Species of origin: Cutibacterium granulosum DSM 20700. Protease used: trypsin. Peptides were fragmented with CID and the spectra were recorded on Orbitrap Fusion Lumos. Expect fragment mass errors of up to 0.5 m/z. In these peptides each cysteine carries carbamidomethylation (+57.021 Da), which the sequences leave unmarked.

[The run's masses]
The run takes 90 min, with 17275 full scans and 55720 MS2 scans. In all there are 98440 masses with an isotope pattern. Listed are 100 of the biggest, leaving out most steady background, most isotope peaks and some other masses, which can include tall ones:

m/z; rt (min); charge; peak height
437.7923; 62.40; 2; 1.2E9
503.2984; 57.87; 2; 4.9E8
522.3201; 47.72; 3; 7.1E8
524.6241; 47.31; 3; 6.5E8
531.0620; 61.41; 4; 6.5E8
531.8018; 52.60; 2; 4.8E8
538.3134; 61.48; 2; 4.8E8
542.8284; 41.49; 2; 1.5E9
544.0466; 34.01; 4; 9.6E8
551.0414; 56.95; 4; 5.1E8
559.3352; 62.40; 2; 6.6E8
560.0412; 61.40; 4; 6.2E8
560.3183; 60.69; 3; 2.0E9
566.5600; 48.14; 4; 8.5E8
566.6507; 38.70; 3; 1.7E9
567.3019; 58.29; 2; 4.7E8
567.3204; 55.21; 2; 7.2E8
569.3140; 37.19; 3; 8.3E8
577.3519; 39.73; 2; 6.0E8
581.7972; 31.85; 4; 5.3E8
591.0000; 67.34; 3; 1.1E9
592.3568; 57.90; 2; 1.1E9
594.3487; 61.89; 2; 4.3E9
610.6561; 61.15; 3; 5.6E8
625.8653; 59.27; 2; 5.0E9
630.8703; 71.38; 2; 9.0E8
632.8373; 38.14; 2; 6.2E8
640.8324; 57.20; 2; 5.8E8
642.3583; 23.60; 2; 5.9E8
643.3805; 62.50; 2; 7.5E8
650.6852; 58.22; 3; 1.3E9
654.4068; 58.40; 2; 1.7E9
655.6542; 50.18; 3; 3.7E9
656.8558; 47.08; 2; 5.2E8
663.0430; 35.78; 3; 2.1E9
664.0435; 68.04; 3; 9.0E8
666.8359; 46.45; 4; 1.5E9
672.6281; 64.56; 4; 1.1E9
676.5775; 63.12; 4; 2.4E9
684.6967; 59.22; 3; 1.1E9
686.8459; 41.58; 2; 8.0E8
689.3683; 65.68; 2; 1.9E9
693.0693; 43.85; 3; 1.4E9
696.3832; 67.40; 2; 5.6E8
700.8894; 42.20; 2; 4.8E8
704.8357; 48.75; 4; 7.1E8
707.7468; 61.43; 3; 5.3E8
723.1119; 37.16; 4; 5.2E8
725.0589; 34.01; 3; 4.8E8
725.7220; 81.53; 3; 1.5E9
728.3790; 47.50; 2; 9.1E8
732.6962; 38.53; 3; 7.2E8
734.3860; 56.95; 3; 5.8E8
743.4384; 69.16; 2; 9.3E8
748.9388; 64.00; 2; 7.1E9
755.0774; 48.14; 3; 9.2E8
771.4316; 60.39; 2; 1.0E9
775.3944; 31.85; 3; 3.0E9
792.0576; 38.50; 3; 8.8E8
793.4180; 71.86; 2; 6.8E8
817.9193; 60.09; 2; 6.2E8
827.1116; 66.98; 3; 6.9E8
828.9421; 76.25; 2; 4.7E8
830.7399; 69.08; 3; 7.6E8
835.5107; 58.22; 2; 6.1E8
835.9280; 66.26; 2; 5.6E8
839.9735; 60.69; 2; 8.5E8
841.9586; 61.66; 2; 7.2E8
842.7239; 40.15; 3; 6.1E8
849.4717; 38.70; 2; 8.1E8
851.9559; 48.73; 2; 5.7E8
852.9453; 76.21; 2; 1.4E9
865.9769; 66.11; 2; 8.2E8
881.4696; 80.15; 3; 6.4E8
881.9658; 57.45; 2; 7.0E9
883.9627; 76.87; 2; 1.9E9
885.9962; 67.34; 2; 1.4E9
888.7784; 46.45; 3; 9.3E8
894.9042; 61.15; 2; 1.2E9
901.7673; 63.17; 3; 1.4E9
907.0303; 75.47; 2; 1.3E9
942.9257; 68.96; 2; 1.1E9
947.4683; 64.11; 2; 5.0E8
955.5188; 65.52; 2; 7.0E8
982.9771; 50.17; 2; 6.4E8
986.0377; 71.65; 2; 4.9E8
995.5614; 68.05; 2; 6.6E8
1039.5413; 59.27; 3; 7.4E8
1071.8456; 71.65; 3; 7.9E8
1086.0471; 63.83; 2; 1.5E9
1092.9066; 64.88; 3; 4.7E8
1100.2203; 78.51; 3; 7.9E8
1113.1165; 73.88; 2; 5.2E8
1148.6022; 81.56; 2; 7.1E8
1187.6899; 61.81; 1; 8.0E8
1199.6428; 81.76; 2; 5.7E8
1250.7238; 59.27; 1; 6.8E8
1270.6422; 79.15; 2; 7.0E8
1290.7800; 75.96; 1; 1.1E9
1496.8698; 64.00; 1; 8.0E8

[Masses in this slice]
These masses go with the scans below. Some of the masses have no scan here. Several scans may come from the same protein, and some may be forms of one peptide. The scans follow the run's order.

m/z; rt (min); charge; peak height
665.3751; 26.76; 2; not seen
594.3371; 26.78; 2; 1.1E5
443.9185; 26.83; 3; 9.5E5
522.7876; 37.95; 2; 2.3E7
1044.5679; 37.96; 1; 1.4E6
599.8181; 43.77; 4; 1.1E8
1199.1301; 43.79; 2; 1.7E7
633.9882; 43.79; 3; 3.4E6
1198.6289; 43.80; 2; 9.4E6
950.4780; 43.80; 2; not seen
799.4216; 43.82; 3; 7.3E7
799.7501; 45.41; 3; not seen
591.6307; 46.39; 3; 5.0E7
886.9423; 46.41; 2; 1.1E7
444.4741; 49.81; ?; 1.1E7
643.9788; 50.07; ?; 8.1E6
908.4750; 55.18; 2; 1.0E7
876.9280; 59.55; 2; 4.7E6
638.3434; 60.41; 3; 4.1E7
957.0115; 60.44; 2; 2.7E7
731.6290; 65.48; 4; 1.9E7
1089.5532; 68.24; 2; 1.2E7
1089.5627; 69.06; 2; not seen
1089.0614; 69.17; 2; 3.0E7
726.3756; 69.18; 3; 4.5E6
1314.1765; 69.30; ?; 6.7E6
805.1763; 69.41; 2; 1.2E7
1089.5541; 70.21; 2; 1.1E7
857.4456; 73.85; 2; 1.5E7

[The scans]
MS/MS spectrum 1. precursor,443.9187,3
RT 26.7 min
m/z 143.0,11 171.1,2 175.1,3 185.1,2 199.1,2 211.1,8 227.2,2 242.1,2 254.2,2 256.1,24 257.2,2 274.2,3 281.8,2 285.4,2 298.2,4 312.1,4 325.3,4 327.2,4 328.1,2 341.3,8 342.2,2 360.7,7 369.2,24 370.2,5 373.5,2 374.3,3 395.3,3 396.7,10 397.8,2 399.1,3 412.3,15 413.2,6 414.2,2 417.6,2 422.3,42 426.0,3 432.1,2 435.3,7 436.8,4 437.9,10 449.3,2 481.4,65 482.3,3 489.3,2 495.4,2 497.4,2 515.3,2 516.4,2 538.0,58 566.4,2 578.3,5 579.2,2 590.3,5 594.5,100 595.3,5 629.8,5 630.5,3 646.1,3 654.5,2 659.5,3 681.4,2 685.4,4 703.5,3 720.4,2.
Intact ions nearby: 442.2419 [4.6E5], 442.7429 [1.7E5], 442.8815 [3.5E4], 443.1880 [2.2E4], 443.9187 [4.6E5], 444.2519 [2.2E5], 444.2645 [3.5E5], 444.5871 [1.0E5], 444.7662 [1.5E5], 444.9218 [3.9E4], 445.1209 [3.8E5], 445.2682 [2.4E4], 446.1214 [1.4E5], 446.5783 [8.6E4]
Best candidate: AALLAGLAAEHHR
Match probability: 0.99
Source protein: Putative ribosomal RNA small subunit methyltransferase B (H641_01498, U1GJ94)
Fragment ions: b2+ at 143.0, y1+ at 175.1, b3+ at 256.1, y2+ at 312.1, y6++ at 360.7, b4+ at 369.2, b4+ isotope at 370.2, y11+++ at 396.7, a5+ at 412.3, b5-H2O+ at 422.3, parent-H2O+++ at 437.9, y9++ at 481.4, y10++ at 538.0, y11++ at 594.5, y12++ at 629.8, b8+ at 681.4, y6+ at 720.4

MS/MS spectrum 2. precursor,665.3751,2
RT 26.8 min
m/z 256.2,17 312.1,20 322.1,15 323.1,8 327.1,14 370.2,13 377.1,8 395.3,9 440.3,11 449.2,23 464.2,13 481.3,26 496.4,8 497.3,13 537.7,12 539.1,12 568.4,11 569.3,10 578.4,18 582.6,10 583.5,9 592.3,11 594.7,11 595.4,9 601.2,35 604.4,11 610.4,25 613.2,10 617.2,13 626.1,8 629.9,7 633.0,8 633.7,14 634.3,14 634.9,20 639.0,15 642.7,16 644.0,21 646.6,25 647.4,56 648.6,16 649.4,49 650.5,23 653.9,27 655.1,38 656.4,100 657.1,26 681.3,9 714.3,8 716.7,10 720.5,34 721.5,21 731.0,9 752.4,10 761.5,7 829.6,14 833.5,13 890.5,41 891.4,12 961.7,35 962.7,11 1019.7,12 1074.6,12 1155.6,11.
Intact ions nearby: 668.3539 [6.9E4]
The same neutral mass as scan 1, in a different charge state and at about the same time. The peaks in common include that scan's b3+, b8+, y2+, y6+, y9++, y11++ and y12++.
Best candidate: AALLAGLAAEHHR
Match probability: 0.99
Source protein: Putative ribosomal RNA small subunit methyltransferase B (H641_01498, U1GJ94)
Fragment ions: b3+ at 256.2, y2+ at 312.1, b5+ at 440.3, y3+ at 449.2, y9++ at 481.3, b6+ at 497.3, y4+ at 578.4, b7-H2O+ at 592.3, y11++ at 594.7, b7+ at 610.4, y12++ at 629.9, y5+ at 649.4, y5+ isotope at 650.5, parent-H2O++ at 656.4, b8+ at 681.3, y6+ at 720.5, y6+ isotope at 721.5, b9+ at 752.4, y7+ at 833.5, y8+ at 890.5, y8+ isotope at 891.4, y9+ at 961.7, y9+ isotope at 962.7, y10+ at 1074.6, b12+ at 1155.6

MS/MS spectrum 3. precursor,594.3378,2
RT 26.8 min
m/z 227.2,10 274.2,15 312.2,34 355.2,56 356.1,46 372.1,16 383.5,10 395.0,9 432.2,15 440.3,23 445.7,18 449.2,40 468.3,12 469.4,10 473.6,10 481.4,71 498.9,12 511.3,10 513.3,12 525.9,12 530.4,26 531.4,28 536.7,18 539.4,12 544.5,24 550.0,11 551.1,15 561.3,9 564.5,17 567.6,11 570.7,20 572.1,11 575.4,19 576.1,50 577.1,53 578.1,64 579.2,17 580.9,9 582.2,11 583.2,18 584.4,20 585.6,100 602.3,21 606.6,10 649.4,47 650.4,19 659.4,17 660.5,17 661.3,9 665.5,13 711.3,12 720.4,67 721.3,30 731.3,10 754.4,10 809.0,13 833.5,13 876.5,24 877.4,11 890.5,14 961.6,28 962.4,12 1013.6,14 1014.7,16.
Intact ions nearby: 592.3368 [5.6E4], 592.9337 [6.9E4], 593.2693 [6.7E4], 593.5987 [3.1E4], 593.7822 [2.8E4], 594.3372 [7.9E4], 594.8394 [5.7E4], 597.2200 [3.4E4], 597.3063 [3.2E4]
Compared with scan 1, the neutral mass is about 142.07 Da lighter. Shared peaks include that scan's y2+, y6+ and y9++. Moved by the same mass: scan 1's b4+ to 227.2 (b2+ here), b8+ to 539.4 (b6+ here).
Best candidate: LLAGLAAEHHR
Match probability: 0.99
Source protein: Putative ribosomal RNA small subunit methyltransferase B (H641_01498, U1GJ94)
Fragment ions: b2+ at 227.2, y2+ at 312.2, b4+ at 355.2, y3-NH3+ at 432.2, y3+ at 449.2, b5+ at 468.3, y9++ at 481.4, b6+ at 539.4, y4+ at 578.1, y4+ isotope at 579.2, parent-H2O++ at 585.6, y5+ at 649.4, y5+ isotope at 650.4, y6+ at 720.4, y6+ isotope at 721.3, y7+ at 833.5, b9+ at 876.5, b9+ isotope at 877.4, y8+ at 890.5, y9+ at 961.6, y9+ isotope at 962.4, b10+ at 1013.6

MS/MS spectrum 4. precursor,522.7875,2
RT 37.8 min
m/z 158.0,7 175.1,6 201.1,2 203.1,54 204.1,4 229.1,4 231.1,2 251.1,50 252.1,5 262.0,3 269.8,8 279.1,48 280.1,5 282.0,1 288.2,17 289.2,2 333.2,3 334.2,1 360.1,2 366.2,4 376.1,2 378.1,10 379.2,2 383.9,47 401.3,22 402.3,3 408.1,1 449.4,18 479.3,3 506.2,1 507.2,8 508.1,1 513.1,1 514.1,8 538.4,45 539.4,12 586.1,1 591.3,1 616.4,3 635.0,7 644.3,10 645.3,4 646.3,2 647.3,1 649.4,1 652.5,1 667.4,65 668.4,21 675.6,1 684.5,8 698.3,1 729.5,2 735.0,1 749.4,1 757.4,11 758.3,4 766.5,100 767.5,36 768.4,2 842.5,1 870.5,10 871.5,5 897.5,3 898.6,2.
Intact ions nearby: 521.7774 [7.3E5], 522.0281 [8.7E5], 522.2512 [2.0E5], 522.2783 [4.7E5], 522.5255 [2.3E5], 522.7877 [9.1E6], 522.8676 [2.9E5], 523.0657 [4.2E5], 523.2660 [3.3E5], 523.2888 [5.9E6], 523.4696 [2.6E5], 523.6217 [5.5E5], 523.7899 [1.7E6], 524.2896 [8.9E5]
Best candidate: FMVEHILR
Match probability: 0.99
Source protein: UDP-glucose 4-epimerase (H641_03365, U1F035)
Fragment ions: y1-NH3+ at 158.0, y1+ at 175.1, a2+ at 251.1, y4++ at 269.8, b2+ at 279.1, y2+ at 288.2, b3+ at 378.1, b3+ isotope at 379.2, y6++ at 383.9, y3+ at 401.3, y3+ isotope at 402.3, y7++ at 449.4, a4+ at 479.3, b4+ at 507.2, b4+ isotope at 508.1, y4+ at 538.4, y4+ isotope at 539.4, a5+ at 616.4, b5+ at 644.3, b5+ isotope at 645.3, y5+ at 667.4, y5+ isotope at 668.4, a6+ at 729.5, b6+ at 757.4, b6+ isotope at 758.3, y6+ at 766.5, y6+ isotope at 767.5, b7+ at 870.5, b7+ isotope at 871.5, y7+ at 897.5, y7+ isotope at 898.6

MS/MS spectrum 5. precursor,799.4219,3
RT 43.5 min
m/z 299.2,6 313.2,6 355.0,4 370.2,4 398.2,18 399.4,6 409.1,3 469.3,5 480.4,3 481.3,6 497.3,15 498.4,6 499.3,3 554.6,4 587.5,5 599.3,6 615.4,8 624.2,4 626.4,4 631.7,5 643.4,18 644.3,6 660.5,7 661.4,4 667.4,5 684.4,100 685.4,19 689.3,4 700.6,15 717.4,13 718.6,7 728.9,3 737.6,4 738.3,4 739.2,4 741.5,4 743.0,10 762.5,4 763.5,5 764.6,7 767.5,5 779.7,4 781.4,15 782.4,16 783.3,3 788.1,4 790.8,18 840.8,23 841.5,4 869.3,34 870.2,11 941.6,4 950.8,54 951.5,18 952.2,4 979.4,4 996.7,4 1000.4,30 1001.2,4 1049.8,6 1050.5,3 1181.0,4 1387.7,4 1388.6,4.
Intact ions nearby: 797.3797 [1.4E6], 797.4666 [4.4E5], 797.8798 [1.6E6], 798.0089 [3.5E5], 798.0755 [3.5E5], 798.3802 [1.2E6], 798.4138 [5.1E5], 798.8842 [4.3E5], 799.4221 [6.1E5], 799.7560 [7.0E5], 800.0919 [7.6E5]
Best candidate: ALNVVYGPPRPGDVAGAYTVSHR
Match probability: 0.99
Source protein: UDP-glucose 4-epimerase (H641_03365, U1F035)
Fragment ions: b3+ at 299.2, b4+ at 398.2, b5+ at 497.3, y5+ at 599.3, b6-NH3+ at 643.4, b6-NH3+ isotope at 644.3, b6+ at 660.5, b6+ isotope at 661.4, b7+ at 717.4, y6+ at 762.5, b16++ at 782.4, y16++ at 840.8, y17++ at 869.3, y18++ at 950.8, y19++ at 1000.4

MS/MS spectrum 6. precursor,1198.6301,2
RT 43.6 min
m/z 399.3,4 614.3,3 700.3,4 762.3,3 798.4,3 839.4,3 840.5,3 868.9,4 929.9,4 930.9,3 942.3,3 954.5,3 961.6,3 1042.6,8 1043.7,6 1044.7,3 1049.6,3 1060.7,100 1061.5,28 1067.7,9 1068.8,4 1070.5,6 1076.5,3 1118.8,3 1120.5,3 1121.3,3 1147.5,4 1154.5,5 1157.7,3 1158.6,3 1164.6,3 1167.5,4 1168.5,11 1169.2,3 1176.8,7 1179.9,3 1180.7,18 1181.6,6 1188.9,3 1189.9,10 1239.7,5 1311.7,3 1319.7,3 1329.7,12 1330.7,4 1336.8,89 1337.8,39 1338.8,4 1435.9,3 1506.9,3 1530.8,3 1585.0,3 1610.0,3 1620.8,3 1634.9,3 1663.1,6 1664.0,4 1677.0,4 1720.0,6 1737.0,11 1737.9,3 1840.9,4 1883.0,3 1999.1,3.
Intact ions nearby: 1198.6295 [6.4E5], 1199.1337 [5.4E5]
Best candidate: ALNVVYGPPRPGDVAGAYTVSHR
Match probability: 0.99
Source protein: UDP-glucose 4-epimerase (H641_03365, U1F035)
Fragment ions: y3+ at 399.3, y16++ at 840.5, y9+ at 961.6, y10-H2O+ at 1042.6, y10+ at 1060.7, y10+ isotope at 1061.5, b10+ at 1067.7, b10+ isotope at 1068.8, y11-H2O+ at 1157.7, b11+ at 1164.6, parent-H2O++ at 1189.9, y13-H2O+ at 1311.7, b13-NH3+ at 1319.7, y13+ at 1329.7, y13+ isotope at 1330.7, b13+ at 1336.8, b13+ isotope at 1337.8, b14+ at 1435.9, b15+ at 1506.9, b17+ at 1634.9, y17-NH3+ at 1720.0, y17+ at 1737.0, y17+ isotope at 1737.9, y18-NH3+ at 1883.0, y19+ at 1999.1

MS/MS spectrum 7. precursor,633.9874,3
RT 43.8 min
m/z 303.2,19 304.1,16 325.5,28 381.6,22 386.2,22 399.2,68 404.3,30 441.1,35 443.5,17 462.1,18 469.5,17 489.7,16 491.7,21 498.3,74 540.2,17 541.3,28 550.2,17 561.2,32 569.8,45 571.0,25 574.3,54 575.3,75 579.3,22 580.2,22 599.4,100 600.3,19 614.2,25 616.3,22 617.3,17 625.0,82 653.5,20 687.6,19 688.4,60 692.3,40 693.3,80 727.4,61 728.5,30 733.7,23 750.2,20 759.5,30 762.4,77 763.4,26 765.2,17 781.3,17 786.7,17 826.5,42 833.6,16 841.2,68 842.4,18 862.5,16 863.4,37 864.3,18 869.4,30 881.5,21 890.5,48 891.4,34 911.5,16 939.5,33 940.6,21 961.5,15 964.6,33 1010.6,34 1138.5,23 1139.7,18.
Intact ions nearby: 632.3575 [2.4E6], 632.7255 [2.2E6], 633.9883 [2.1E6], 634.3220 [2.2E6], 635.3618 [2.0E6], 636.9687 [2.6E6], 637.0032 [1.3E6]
Against scan 5, the neutral mass is about 496.30 Da lighter. The two peak together, so the shorter may have broken off the longer in the ion source. The peaks in common include scan 5's y5+, y6+ and y17++.
Best candidate: YGPPRPGDVAGAYTVSHR
Match probability: 0.99
Source protein: UDP-glucose 4-epimerase (H641_03365, U1F035)
Fragment ions: y3+ at 399.2, y4+ at 498.3, b12++ at 569.8, y5+ at 599.4, y5+ isotope at 600.3, y6+ at 762.4, y6+ isotope at 763.4, y7+ at 833.6, b17++ at 863.4, y17++ at 869.4, y8+ at 890.5, y8+ isotope at 891.4, b9+ at 939.5, b9+ isotope at 940.6, y9+ at 961.5, b10+ at 1010.6, b12+ at 1138.5

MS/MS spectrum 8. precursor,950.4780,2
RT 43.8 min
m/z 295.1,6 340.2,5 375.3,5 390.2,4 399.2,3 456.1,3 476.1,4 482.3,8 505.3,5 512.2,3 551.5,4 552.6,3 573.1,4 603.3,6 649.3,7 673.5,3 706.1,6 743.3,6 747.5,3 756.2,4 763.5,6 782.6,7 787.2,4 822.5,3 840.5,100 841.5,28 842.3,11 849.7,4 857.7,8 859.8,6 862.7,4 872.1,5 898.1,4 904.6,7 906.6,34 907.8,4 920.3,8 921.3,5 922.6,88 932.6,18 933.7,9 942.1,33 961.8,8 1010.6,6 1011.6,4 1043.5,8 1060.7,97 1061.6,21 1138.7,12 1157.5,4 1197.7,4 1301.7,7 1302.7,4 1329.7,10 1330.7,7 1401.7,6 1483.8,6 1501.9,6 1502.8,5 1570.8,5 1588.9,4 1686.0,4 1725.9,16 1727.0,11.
The same neutral mass as scan 7, in a different charge state and at about the same time. Shared peaks include scan 7's b10+, b12+ and y3+.
Best candidate: YGPPRPGDVAGAYTVSHR
Match probability: 0.99
Source protein: UDP-glucose 4-epimerase (H641_03365, U1F035)
Fragment ions: y3+ at 399.2, b8-H2O+ at 822.5, b8+ at 840.5, b8+ isotope at 841.5, b9-NH3+ at 922.6, b10+ at 1010.6, b10+ isotope at 1011.6, y10-NH3+ at 1043.5, y10+ at 1060.7, y10+ isotope at 1061.6, b12+ at 1138.7, b13+ at 1301.7, b13+ isotope at 1302.7, y13+ at 1329.7, y13+ isotope at 1330.7, b15-H2O+ at 1483.8, b15+ at 1501.9, b15+ isotope at 1502.8, b16-H2O+ at 1570.8, b16+ at 1588.9, b17+ at 1725.9, b17+ isotope at 1727.0

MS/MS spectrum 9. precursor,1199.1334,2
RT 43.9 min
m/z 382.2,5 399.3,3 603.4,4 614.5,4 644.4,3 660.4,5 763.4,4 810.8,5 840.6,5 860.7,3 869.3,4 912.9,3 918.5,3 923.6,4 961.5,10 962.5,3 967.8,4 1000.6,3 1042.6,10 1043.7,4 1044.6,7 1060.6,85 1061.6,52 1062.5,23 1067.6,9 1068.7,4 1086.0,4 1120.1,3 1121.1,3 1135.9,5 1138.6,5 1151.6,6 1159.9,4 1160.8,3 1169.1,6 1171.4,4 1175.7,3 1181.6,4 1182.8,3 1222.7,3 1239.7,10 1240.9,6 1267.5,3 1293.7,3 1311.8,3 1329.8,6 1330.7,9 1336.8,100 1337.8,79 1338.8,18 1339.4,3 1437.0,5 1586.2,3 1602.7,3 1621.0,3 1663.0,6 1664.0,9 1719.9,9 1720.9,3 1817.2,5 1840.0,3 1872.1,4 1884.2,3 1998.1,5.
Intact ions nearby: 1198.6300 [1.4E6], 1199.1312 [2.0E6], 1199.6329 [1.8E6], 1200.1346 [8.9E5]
Best candidate: ALNVVYGPPRPGDVAGAYTVSHR as its M+1 isotope
Match probability: 0.85
Source protein: UDP-glucose 4-epimerase (H641_03365, U1F035)
Fragment ions: y3-NH3+ at 382.2, y3+ at 399.3, b6+ at 660.4, y16++ at 840.6, y9+ at 961.5, y9+ isotope at 962.5, y10-H2O+ at 1042.6, y10-H2O+ isotope at 1043.7, y10+ at 1060.6, y10+ isotope at 1061.6, b10+ at 1067.6, b10+ isotope at 1068.7, y11+ at 1175.7, y13-H2O+ at 1311.8, y13+ at 1329.8, b13+ at 1336.8, b13+ isotope at 1337.8, y17-NH3+ at 1719.9, y17-NH3+ isotope at 1720.9, b20+ at 1998.1

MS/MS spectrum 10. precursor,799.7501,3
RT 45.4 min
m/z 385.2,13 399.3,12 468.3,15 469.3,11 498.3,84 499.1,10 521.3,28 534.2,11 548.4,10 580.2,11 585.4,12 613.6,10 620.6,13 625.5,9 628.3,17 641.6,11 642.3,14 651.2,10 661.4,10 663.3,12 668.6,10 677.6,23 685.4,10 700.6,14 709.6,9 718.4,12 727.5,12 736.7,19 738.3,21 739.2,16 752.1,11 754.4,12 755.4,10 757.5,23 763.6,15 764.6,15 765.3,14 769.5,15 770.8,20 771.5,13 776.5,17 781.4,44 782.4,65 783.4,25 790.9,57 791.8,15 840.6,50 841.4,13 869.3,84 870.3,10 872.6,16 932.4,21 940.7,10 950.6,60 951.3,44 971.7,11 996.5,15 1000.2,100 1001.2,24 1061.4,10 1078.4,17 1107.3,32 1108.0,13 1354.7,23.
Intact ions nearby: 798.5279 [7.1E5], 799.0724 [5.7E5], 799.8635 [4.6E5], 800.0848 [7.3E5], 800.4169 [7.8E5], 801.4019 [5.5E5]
Best candidate: ALN(+0.98)VVYGPPRPGDVAGAYTVSHR
Match probability: 0.75
Source protein: UDP-glucose 4-epimerase (H641_03365, U1F035), if the peptide is right
Fragment ions: y3+ or b4+ at 399.3, y4+ or b5+ at 498.3, b6+ at 661.4, b7+ at 718.4, b15++ at 754.4, y16++ at 840.6, y17++ at 869.3, y18++ or b19++ at 950.6, y19++ or b20++ at 1000.2, y21++ at 1107.3

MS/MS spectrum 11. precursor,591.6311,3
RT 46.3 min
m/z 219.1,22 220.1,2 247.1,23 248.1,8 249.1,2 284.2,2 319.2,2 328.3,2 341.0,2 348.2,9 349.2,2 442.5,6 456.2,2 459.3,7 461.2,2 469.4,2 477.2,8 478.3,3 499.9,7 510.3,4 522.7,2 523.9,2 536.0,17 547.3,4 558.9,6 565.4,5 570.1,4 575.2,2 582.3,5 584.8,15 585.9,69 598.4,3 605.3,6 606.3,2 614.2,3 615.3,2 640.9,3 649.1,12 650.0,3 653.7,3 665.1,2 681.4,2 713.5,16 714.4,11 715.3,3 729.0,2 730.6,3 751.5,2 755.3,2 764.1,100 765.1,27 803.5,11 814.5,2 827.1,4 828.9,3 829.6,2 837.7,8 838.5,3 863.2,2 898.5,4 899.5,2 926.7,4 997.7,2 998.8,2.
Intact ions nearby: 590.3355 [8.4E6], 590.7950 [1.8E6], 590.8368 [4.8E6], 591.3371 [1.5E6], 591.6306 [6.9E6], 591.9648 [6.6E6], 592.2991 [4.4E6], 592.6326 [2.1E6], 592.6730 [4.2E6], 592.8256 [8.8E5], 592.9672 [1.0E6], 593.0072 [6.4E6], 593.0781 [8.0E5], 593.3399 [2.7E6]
Best candidate: VFTEQGIDAVVHCAAR
Match probability: 0.99
Source protein: UDP-glucose 4-epimerase (H641_03365, U1F035)
Fragment ions: a2+ at 219.1, b2+ at 247.1, b3+ at 348.2, y9++ at 499.9, y11++ at 584.8, parent-H2O+++ at 585.9, b5+ at 605.3, b5+ isotope at 606.3, y5+ at 614.2, y12++ or b12++ at 649.1, y13++ or y6+ at 713.5, y14++ at 764.1, y15++ at 837.7

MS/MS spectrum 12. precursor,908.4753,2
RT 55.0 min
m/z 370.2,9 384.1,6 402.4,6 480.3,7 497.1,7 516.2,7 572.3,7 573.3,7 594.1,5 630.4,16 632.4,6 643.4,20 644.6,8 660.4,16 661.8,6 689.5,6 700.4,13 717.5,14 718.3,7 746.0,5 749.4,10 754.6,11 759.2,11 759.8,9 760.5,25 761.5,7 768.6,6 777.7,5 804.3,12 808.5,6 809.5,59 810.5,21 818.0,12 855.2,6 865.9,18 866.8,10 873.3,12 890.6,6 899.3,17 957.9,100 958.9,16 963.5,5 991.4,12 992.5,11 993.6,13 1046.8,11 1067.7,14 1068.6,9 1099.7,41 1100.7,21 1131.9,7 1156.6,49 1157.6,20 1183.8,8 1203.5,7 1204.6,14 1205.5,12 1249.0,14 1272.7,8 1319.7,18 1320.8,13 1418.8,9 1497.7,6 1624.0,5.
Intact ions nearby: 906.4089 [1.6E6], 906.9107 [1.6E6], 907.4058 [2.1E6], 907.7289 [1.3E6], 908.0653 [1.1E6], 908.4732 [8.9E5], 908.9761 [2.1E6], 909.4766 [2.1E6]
Relative to scan 5, the neutral mass is about 580.31 Da lighter. Recurring here: scan 5's b5+, b6+ and b7+.
Best candidate: ALNVVYGPPRPGDVAGAY
Match probability: 0.99
Source protein: UDP-glucose 4-epimerase (H641_03365, U1F035)
Fragment ions: a4+ at 370.2, b5+ at 497.1, a6+ at 632.4, b6-NH3+ at 643.4, b6+ at 660.4, a7+ at 689.5, b7-NH3+ at 700.4, b7+ at 717.5, y8+ at 749.4, y15++ at 759.8, b17++ at 818.0, y17++ at 873.3, b10+ at 1067.7, b10+ isotope at 1068.6, y11+ at 1099.7, y11+ isotope at 1100.7, y12+ at 1156.6, y12+ isotope at 1157.6, b12-H2O+ at 1203.5, b12-NH3+ at 1204.6, b12-NH3+ isotope at 1205.5, y13+ at 1319.7, y13+ isotope at 1320.8, y14+ or b14-NH3+ at 1418.8

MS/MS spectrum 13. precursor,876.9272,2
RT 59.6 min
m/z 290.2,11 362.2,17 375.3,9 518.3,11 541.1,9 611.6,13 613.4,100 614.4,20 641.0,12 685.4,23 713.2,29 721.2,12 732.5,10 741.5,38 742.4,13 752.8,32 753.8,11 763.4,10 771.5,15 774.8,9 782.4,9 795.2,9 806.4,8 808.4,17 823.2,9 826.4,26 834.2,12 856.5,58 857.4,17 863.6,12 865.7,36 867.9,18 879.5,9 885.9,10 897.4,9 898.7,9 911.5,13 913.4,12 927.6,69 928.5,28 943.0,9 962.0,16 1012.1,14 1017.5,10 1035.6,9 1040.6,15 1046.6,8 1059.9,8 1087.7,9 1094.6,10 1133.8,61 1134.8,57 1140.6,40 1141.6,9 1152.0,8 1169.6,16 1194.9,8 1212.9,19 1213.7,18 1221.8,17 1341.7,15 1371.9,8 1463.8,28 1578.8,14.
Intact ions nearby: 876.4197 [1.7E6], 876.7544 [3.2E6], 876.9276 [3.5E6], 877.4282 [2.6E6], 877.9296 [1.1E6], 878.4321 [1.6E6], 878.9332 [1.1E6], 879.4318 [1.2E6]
Best candidate: TFYEGDIADQPLLDR
Match probability: 0.99
Source protein: UDP-glucose 4-epimerase (H641_03365, U1F035)
Fragment ions: y2+ at 290.2, y5+ at 613.4, y5+ isotope at 614.4, a6+ at 685.4, b6+ at 713.2, y6+ at 741.5, y6+ isotope at 742.4, y13++ at 752.8, b7-H2O+ at 808.4, b7+ at 826.4, y7+ at 856.5, y7+ isotope at 857.4, parent-H2O++ at 867.9, b8-H2O+ at 879.5, b8+ at 897.4, y8+ at 927.6, y8+ isotope at 928.5, y9+ at 1040.6, b10+ at 1140.6, b10+ isotope at 1141.6, y11-H2O+ at 1194.9, y12+ at 1341.7, b13+ at 1463.8, b14+ at 1578.8

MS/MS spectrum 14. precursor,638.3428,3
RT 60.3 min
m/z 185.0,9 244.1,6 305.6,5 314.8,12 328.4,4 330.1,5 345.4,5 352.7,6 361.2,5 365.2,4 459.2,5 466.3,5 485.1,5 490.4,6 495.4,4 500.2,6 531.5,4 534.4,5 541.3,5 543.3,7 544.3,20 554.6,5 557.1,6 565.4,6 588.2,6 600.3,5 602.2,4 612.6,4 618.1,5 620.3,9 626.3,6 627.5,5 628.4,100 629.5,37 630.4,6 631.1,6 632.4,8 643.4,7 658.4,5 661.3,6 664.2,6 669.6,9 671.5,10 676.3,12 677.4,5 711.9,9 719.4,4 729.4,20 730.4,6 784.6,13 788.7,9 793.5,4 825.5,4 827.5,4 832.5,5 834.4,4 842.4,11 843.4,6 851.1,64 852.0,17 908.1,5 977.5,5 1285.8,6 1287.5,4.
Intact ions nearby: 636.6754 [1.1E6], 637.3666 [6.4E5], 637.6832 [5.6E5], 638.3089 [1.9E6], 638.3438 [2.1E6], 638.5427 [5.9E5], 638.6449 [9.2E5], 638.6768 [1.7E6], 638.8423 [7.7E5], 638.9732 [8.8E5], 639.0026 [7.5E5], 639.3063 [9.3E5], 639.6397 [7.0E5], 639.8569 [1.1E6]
Best candidate: AKDLLGWSAELTPADGIR
Match probability: 0.99
Source protein: UDP-glucose 4-epimerase (H641_03365, U1F035)
Fragment ions: y6++ at 314.8, y3+ at 345.4, y5+ at 531.5, b5+ at 541.3, y11++ at 565.4, y6+ at 628.4, y6+ isotope at 629.5, b12++ at 643.4, y12++ at 658.4, y7+ at 729.4, y7+ isotope at 730.4, b7+ at 784.6, y8-NH3+ at 825.5, y8+ at 842.4, y8+ isotope at 843.4, b12+ at 1285.8

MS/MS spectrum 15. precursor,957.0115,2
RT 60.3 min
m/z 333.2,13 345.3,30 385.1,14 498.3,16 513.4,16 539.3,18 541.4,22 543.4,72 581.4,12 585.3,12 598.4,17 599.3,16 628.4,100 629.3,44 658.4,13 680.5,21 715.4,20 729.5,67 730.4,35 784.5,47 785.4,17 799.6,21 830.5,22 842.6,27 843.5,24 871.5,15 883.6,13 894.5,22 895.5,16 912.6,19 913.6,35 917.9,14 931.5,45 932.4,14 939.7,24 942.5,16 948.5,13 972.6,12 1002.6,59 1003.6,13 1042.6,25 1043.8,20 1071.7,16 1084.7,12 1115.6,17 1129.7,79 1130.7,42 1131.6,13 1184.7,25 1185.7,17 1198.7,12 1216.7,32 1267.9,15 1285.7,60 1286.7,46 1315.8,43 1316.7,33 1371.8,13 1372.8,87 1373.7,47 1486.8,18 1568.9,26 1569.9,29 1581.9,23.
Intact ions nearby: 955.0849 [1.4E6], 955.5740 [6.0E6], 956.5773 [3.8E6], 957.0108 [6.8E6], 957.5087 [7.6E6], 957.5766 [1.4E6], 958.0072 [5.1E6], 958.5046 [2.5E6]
Same neutral mass as scan 14, in a different charge state and at about the same time. The peaks in common include scan 14's b5+, b7+, b12+, y3+, y6+, y7+, y8+ and y12++.
Best candidate: AKDLLGWSAELTPADGIR
Match probability: 0.99
Source protein: UDP-glucose 4-epimerase (H641_03365, U1F035)
Fragment ions: y3+ at 345.3, a5+ or y5-H2O+ at 513.4, b5+ at 541.4, b6-NH3+ at 581.4, b6+ at 598.4, y6+ at 628.4, y6+ isotope at 629.3, y12++ at 658.4, y7+ at 729.5, y7+ isotope at 730.4, b7+ at 784.5, b7+ isotope at 785.4, y8+ at 842.6, b8+ at 871.5, b9+ at 942.5, y10+ at 1042.6, b10+ at 1071.7, y11+ at 1129.7, y11+ isotope at 1130.7, b11+ at 1184.7, b11+ isotope at 1185.7, b12+ at 1285.7, b12+ isotope at 1286.7, y12+ at 1315.8, y12+ isotope at 1316.7, y13+ at 1372.8, y13+ isotope at 1373.7, b15+ at 1568.9, b15+ isotope at 1569.9, y15-NH3+ at 1581.9

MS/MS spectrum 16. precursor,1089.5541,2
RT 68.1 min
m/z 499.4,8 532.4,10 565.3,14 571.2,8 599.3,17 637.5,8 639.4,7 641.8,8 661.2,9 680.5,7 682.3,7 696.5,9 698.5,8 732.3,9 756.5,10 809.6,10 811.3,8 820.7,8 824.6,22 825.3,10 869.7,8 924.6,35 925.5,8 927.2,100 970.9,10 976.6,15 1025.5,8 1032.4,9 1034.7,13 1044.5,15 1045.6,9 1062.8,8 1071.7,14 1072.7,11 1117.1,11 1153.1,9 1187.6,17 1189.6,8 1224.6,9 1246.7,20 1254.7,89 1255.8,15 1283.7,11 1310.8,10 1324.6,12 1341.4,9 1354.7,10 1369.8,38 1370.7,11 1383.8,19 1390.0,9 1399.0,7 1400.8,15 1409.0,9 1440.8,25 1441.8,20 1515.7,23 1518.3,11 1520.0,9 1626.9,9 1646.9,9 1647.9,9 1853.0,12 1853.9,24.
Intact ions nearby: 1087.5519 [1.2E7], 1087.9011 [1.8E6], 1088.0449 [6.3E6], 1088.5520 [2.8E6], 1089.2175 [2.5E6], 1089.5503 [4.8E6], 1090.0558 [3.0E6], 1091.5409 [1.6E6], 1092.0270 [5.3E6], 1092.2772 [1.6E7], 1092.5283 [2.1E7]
Best candidate: IIVPESVADPLGYYENN(+0.98)VGK
Match probability: 0.55
Competing matches: IIVPESVADPLGYYEN(+0.98)NVGK, probability 0.40
The fragments leave the site open.
Source protein: UDP-glucose 4-epimerase (H641_03365, U1F035)
Fragment ions (first sequence): y5+ at 532.4, b6+ at 639.4, b8+ at 809.6, y7+ at 824.6, y16-H2O++ at 869.7, b9+ at 924.6, b9+ isotope at 925.5, y17++ at 927.2, y18++ at 976.6, y9+ at 1044.5, y9+ isotope at 1045.6, y11+ at 1254.7, y11+ isotope at 1255.8, y12+ at 1369.8, y12+ isotope at 1370.7, y13+ at 1440.8, y13+ isotope at 1441.8, y15+ at 1626.9, b15+ at 1646.9, b15+ isotope at 1647.9, y17+ at 1853.0

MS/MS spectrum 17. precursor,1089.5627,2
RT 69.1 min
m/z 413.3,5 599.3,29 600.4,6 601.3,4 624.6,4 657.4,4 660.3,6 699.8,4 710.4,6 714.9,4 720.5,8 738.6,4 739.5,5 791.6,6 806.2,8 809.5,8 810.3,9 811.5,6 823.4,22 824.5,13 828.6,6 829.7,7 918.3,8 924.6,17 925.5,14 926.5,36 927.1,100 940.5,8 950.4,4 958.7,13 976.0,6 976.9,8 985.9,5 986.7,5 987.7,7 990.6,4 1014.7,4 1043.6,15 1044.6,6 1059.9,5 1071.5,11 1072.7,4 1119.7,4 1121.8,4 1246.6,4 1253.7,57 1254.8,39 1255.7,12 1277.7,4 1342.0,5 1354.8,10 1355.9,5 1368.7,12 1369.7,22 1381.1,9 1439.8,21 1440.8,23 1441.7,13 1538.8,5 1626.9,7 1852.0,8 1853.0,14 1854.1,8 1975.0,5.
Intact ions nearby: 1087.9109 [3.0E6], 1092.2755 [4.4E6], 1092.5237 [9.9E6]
Best candidate: IIVPESVADPLGYYENNVGK as its M+1 isotope
Match probability: 0.99
Source protein: UDP-glucose 4-epimerase (H641_03365, U1F035)
Fragment ions: y6+ at 660.3, b7-H2O+ at 720.5, b7+ at 738.6, b8-H2O+ at 791.6, b8+ at 809.5, y7+ at 823.4, y7+ isotope at 824.5, b9+ at 924.6, y17++ at 926.5, y18++ at 976.0, y8+ at 986.7, y9+ at 1043.6, y9+ isotope at 1044.6, y11+ at 1253.7, y11+ isotope at 1254.8, b13+ at 1354.8, b13+ isotope at 1355.9, y12+ at 1368.7, y13+ at 1439.8, y13+ isotope at 1440.8, y14+ at 1538.8, y17+ at 1852.0

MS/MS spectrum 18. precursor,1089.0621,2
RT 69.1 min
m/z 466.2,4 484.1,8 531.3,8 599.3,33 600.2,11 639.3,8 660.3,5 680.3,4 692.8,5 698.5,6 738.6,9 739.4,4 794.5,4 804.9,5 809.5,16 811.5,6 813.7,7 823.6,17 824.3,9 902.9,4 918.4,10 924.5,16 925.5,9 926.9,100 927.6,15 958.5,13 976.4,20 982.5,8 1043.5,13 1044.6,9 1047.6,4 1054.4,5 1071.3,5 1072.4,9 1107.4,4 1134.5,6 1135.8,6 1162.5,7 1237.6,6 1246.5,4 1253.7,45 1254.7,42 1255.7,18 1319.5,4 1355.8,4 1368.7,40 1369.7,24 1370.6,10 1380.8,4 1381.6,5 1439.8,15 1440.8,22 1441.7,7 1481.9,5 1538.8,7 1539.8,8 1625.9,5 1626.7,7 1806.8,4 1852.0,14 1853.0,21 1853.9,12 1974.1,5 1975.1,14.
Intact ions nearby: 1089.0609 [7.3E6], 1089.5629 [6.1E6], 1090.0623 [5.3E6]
Best candidate: IIVPESVADPLGYYENNVGK
Match probability: 0.99
Source protein: UDP-glucose 4-epimerase (H641_03365, U1F035)
Fragment ions: y5+ at 531.3, b6+ at 639.3, y6+ at 660.3, b7+ at 738.6, b7+ isotope at 739.4, b8+ at 809.5, y15++ at 813.7, y7+ at 823.6, b9+ at 924.5, b9+ isotope at 925.5, y17++ at 926.9, y18++ at 976.4, y9+ at 1043.5, y9+ isotope at 1044.6, y11+ at 1253.7, y11+ isotope at 1254.7, y12+ at 1368.7, y12+ isotope at 1369.7, y13+ at 1439.8, y14+ at 1538.8, y15+ at 1625.9, y17+ at 1852.0, b18+ at 1974.1

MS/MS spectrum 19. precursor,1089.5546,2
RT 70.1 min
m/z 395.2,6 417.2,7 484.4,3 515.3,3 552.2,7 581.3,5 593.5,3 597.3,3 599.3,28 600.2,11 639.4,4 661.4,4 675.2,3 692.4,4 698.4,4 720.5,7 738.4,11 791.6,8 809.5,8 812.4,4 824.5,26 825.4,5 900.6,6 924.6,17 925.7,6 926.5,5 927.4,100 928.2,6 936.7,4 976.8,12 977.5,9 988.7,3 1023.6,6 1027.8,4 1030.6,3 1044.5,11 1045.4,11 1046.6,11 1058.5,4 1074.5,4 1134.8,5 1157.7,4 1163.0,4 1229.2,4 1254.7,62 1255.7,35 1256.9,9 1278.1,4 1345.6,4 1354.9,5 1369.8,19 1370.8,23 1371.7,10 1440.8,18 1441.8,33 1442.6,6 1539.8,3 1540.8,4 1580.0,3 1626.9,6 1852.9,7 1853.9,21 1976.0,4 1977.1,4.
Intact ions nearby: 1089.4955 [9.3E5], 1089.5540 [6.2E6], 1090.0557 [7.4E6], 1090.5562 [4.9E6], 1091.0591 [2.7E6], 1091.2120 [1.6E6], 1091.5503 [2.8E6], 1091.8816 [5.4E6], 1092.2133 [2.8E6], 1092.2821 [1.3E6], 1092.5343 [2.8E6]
Against scan 18, the neutral mass is about 0.98 Da heavier. Shared peaks include that scan's b6+, b7+, b8+, b9+ and y18++.
Best candidate: IIVPESVADPLGYYEN(+0.98)NVGK
Match probability: 0.80
Competing matches: IIVPESVADPLGYYENN(+0.98)VGK, probability 0.20
The fragments leave the site open.
Source protein: UDP-glucose 4-epimerase (H641_03365, U1F035)
Fragment ions (first sequence): y4+ at 417.2, y5-NH3+ at 515.3, b5+ at 552.2, b6+ at 639.4, y6+ at 661.4, b7-H2O+ at 720.5, b7+ at 738.4, b8-H2O+ at 791.6, b8+ at 809.5, y7+ at 824.5, y7+ isotope at 825.4, b9+ at 924.6, b9+ isotope at 925.7, y17++ at 927.4, y18++ at 976.8, y9+ at 1044.5, b11+ at 1134.8, y10+ at 1157.7, y11+ at 1254.7, y11+ isotope at 1255.7, b13+ at 1354.9, y12+ at 1369.8, y13+ at 1440.8, y14+ at 1539.8, y15+ at 1626.9, y17+ at 1852.9

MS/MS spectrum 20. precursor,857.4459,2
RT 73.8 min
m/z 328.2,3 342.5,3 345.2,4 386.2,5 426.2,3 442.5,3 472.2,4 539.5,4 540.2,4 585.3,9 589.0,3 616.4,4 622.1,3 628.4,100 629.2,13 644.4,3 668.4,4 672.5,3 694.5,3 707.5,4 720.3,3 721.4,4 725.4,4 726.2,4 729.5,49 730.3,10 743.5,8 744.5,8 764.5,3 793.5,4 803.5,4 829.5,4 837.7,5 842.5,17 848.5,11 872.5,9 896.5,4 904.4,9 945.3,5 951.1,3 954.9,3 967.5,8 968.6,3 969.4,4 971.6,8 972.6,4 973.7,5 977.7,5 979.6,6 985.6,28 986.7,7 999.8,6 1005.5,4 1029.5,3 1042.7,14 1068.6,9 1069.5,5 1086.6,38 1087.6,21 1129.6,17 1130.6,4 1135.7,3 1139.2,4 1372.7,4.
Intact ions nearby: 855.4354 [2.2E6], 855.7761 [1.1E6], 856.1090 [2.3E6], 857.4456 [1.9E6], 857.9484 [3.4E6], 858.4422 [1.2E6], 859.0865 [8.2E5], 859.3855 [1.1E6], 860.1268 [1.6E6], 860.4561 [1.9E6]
Against scan 14, this peptide measures about 199.13 Da lighter. Shared peaks include that scan's y3+, y6+, y7+ and y8+. Shifted by that mass: that scan's b7+ to 585.3 (b5+ here), b12+ to 1086.6 (b10+ here).
Best candidate: DLLGWSAELTPADGIR
Match probability: 0.99
Source protein: UDP-glucose 4-epimerase (H641_03365, U1F035)
Fragment ions: y3+ at 345.2, b5+ at 585.3, y6+ at 628.4, y6+ isotope at 629.2, a6+ at 644.4, b6+ at 672.5, b7-H2O+ at 725.4, y7+ at 729.5, y7+ isotope at 730.3, b7+ at 743.5, y8+ at 842.5, parent-H2O++ at 848.5, b8+ at 872.5, b9-H2O+ at 967.5, b9-H2O+ isotope at 968.6, y9+ at 971.6, y9+ isotope at 972.6, b9+ at 985.6, b9+ isotope at 986.7, y10+ at 1042.7, b10-H2O+ at 1068.6, b10-H2O+ isotope at 1069.5, b10+ at 1086.6, b10+ isotope at 1087.6, y11+ at 1129.6, y11+ isotope at 1130.6, y13+ at 1372.7

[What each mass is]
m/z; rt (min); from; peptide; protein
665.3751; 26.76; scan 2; AALLAGLAAEHHR; Putative ribosomal RNA small subunit methyltransferase B (U1GJ94)
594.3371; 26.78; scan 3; LLAGLAAEHHR; Putative ribosomal RNA small subunit methyltransferase B (U1GJ94)
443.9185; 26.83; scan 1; AALLAGLAAEHHR; Putative ribosomal RNA small subunit methyltransferase B (U1GJ94)
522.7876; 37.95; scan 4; FMVEHILR; UDP-glucose 4-epimerase (U1F035)
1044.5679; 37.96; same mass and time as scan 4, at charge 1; FMVEHILR; UDP-glucose 4-epimerase (U1F035)
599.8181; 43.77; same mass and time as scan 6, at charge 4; ALNVVYGPPRPGDVAGAYTVSHR; UDP-glucose 4-epimerase (U1F035)
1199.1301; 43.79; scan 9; ALNVVYGPPRPGDVAGAYTVSHR as its M+1 isotope; UDP-glucose 4-epimerase (U1F035)
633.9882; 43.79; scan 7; YGPPRPGDVAGAYTVSHR; UDP-glucose 4-epimerase (U1F035)
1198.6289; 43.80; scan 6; ALNVVYGPPRPGDVAGAYTVSHR; UDP-glucose 4-epimerase (U1F035)
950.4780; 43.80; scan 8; YGPPRPGDVAGAYTVSHR; UDP-glucose 4-epimerase (U1F035)
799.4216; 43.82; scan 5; ALNVVYGPPRPGDVAGAYTVSHR; UDP-glucose 4-epimerase (U1F035)
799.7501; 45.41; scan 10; ALN(+0.98)VVYGPPRPGDVAGAYTVSHR (uncertain); UDP-glucose 4-epimerase (U1F035), if the peptide is right
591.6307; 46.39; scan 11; VFTEQGIDAVVHCAAR; UDP-glucose 4-epimerase (U1F035)
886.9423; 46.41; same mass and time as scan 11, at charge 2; VFTEQGIDAVVHCAAR; UDP-glucose 4-epimerase (U1F035)
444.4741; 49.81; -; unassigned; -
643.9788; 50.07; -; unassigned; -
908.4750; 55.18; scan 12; ALNVVYGPPRPGDVAGAY; UDP-glucose 4-epimerase (U1F035)
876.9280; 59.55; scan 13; TFYEGDIADQPLLDR; UDP-glucose 4-epimerase (U1F035)
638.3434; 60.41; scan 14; AKDLLGWSAELTPADGIR; UDP-glucose 4-epimerase (U1F035)
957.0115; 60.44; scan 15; AKDLLGWSAELTPADGIR; UDP-glucose 4-epimerase (U1F035)
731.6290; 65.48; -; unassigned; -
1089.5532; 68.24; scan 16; IIVPESVADPLGYYENN(+0.98)VGK (site uncertain); UDP-glucose 4-epimerase (U1F035)
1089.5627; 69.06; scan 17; IIVPESVADPLGYYENNVGK as its M+1 isotope; UDP-glucose 4-epimerase (U1F035)
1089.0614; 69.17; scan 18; IIVPESVADPLGYYENNVGK; UDP-glucose 4-epimerase (U1F035)
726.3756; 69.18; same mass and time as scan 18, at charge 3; IIVPESVADPLGYYENNVGK; UDP-glucose 4-epimerase (U1F035)
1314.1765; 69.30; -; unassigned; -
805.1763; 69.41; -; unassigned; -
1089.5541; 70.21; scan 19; IIVPESVADPLGYYEN(+0.98)NVGK (site uncertain); UDP-glucose 4-epimerase (U1F035)
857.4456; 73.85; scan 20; DLLGWSAELTPADGIR; UDP-glucose 4-epimerase (U1F035)

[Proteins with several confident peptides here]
- Scans 1, 2 and 3: 2 peptides of Putative ribosomal RNA small subunit methyltransferase B (H641_01498, U1GJ94). These scans cover residues 291-303 of its 468 residues.
- Scans 4, 5, 6, 7, 8, 9, 11, 12, 13, 14, 15, 16, 17, 18, 19 and 20: 9 peptides of UDP-glucose 4-epimerase (H641_03365, U1F035). These scans cover residues 45-95, 145-152 and 274-314 of its 329 residues. Scan 10 may belong here too.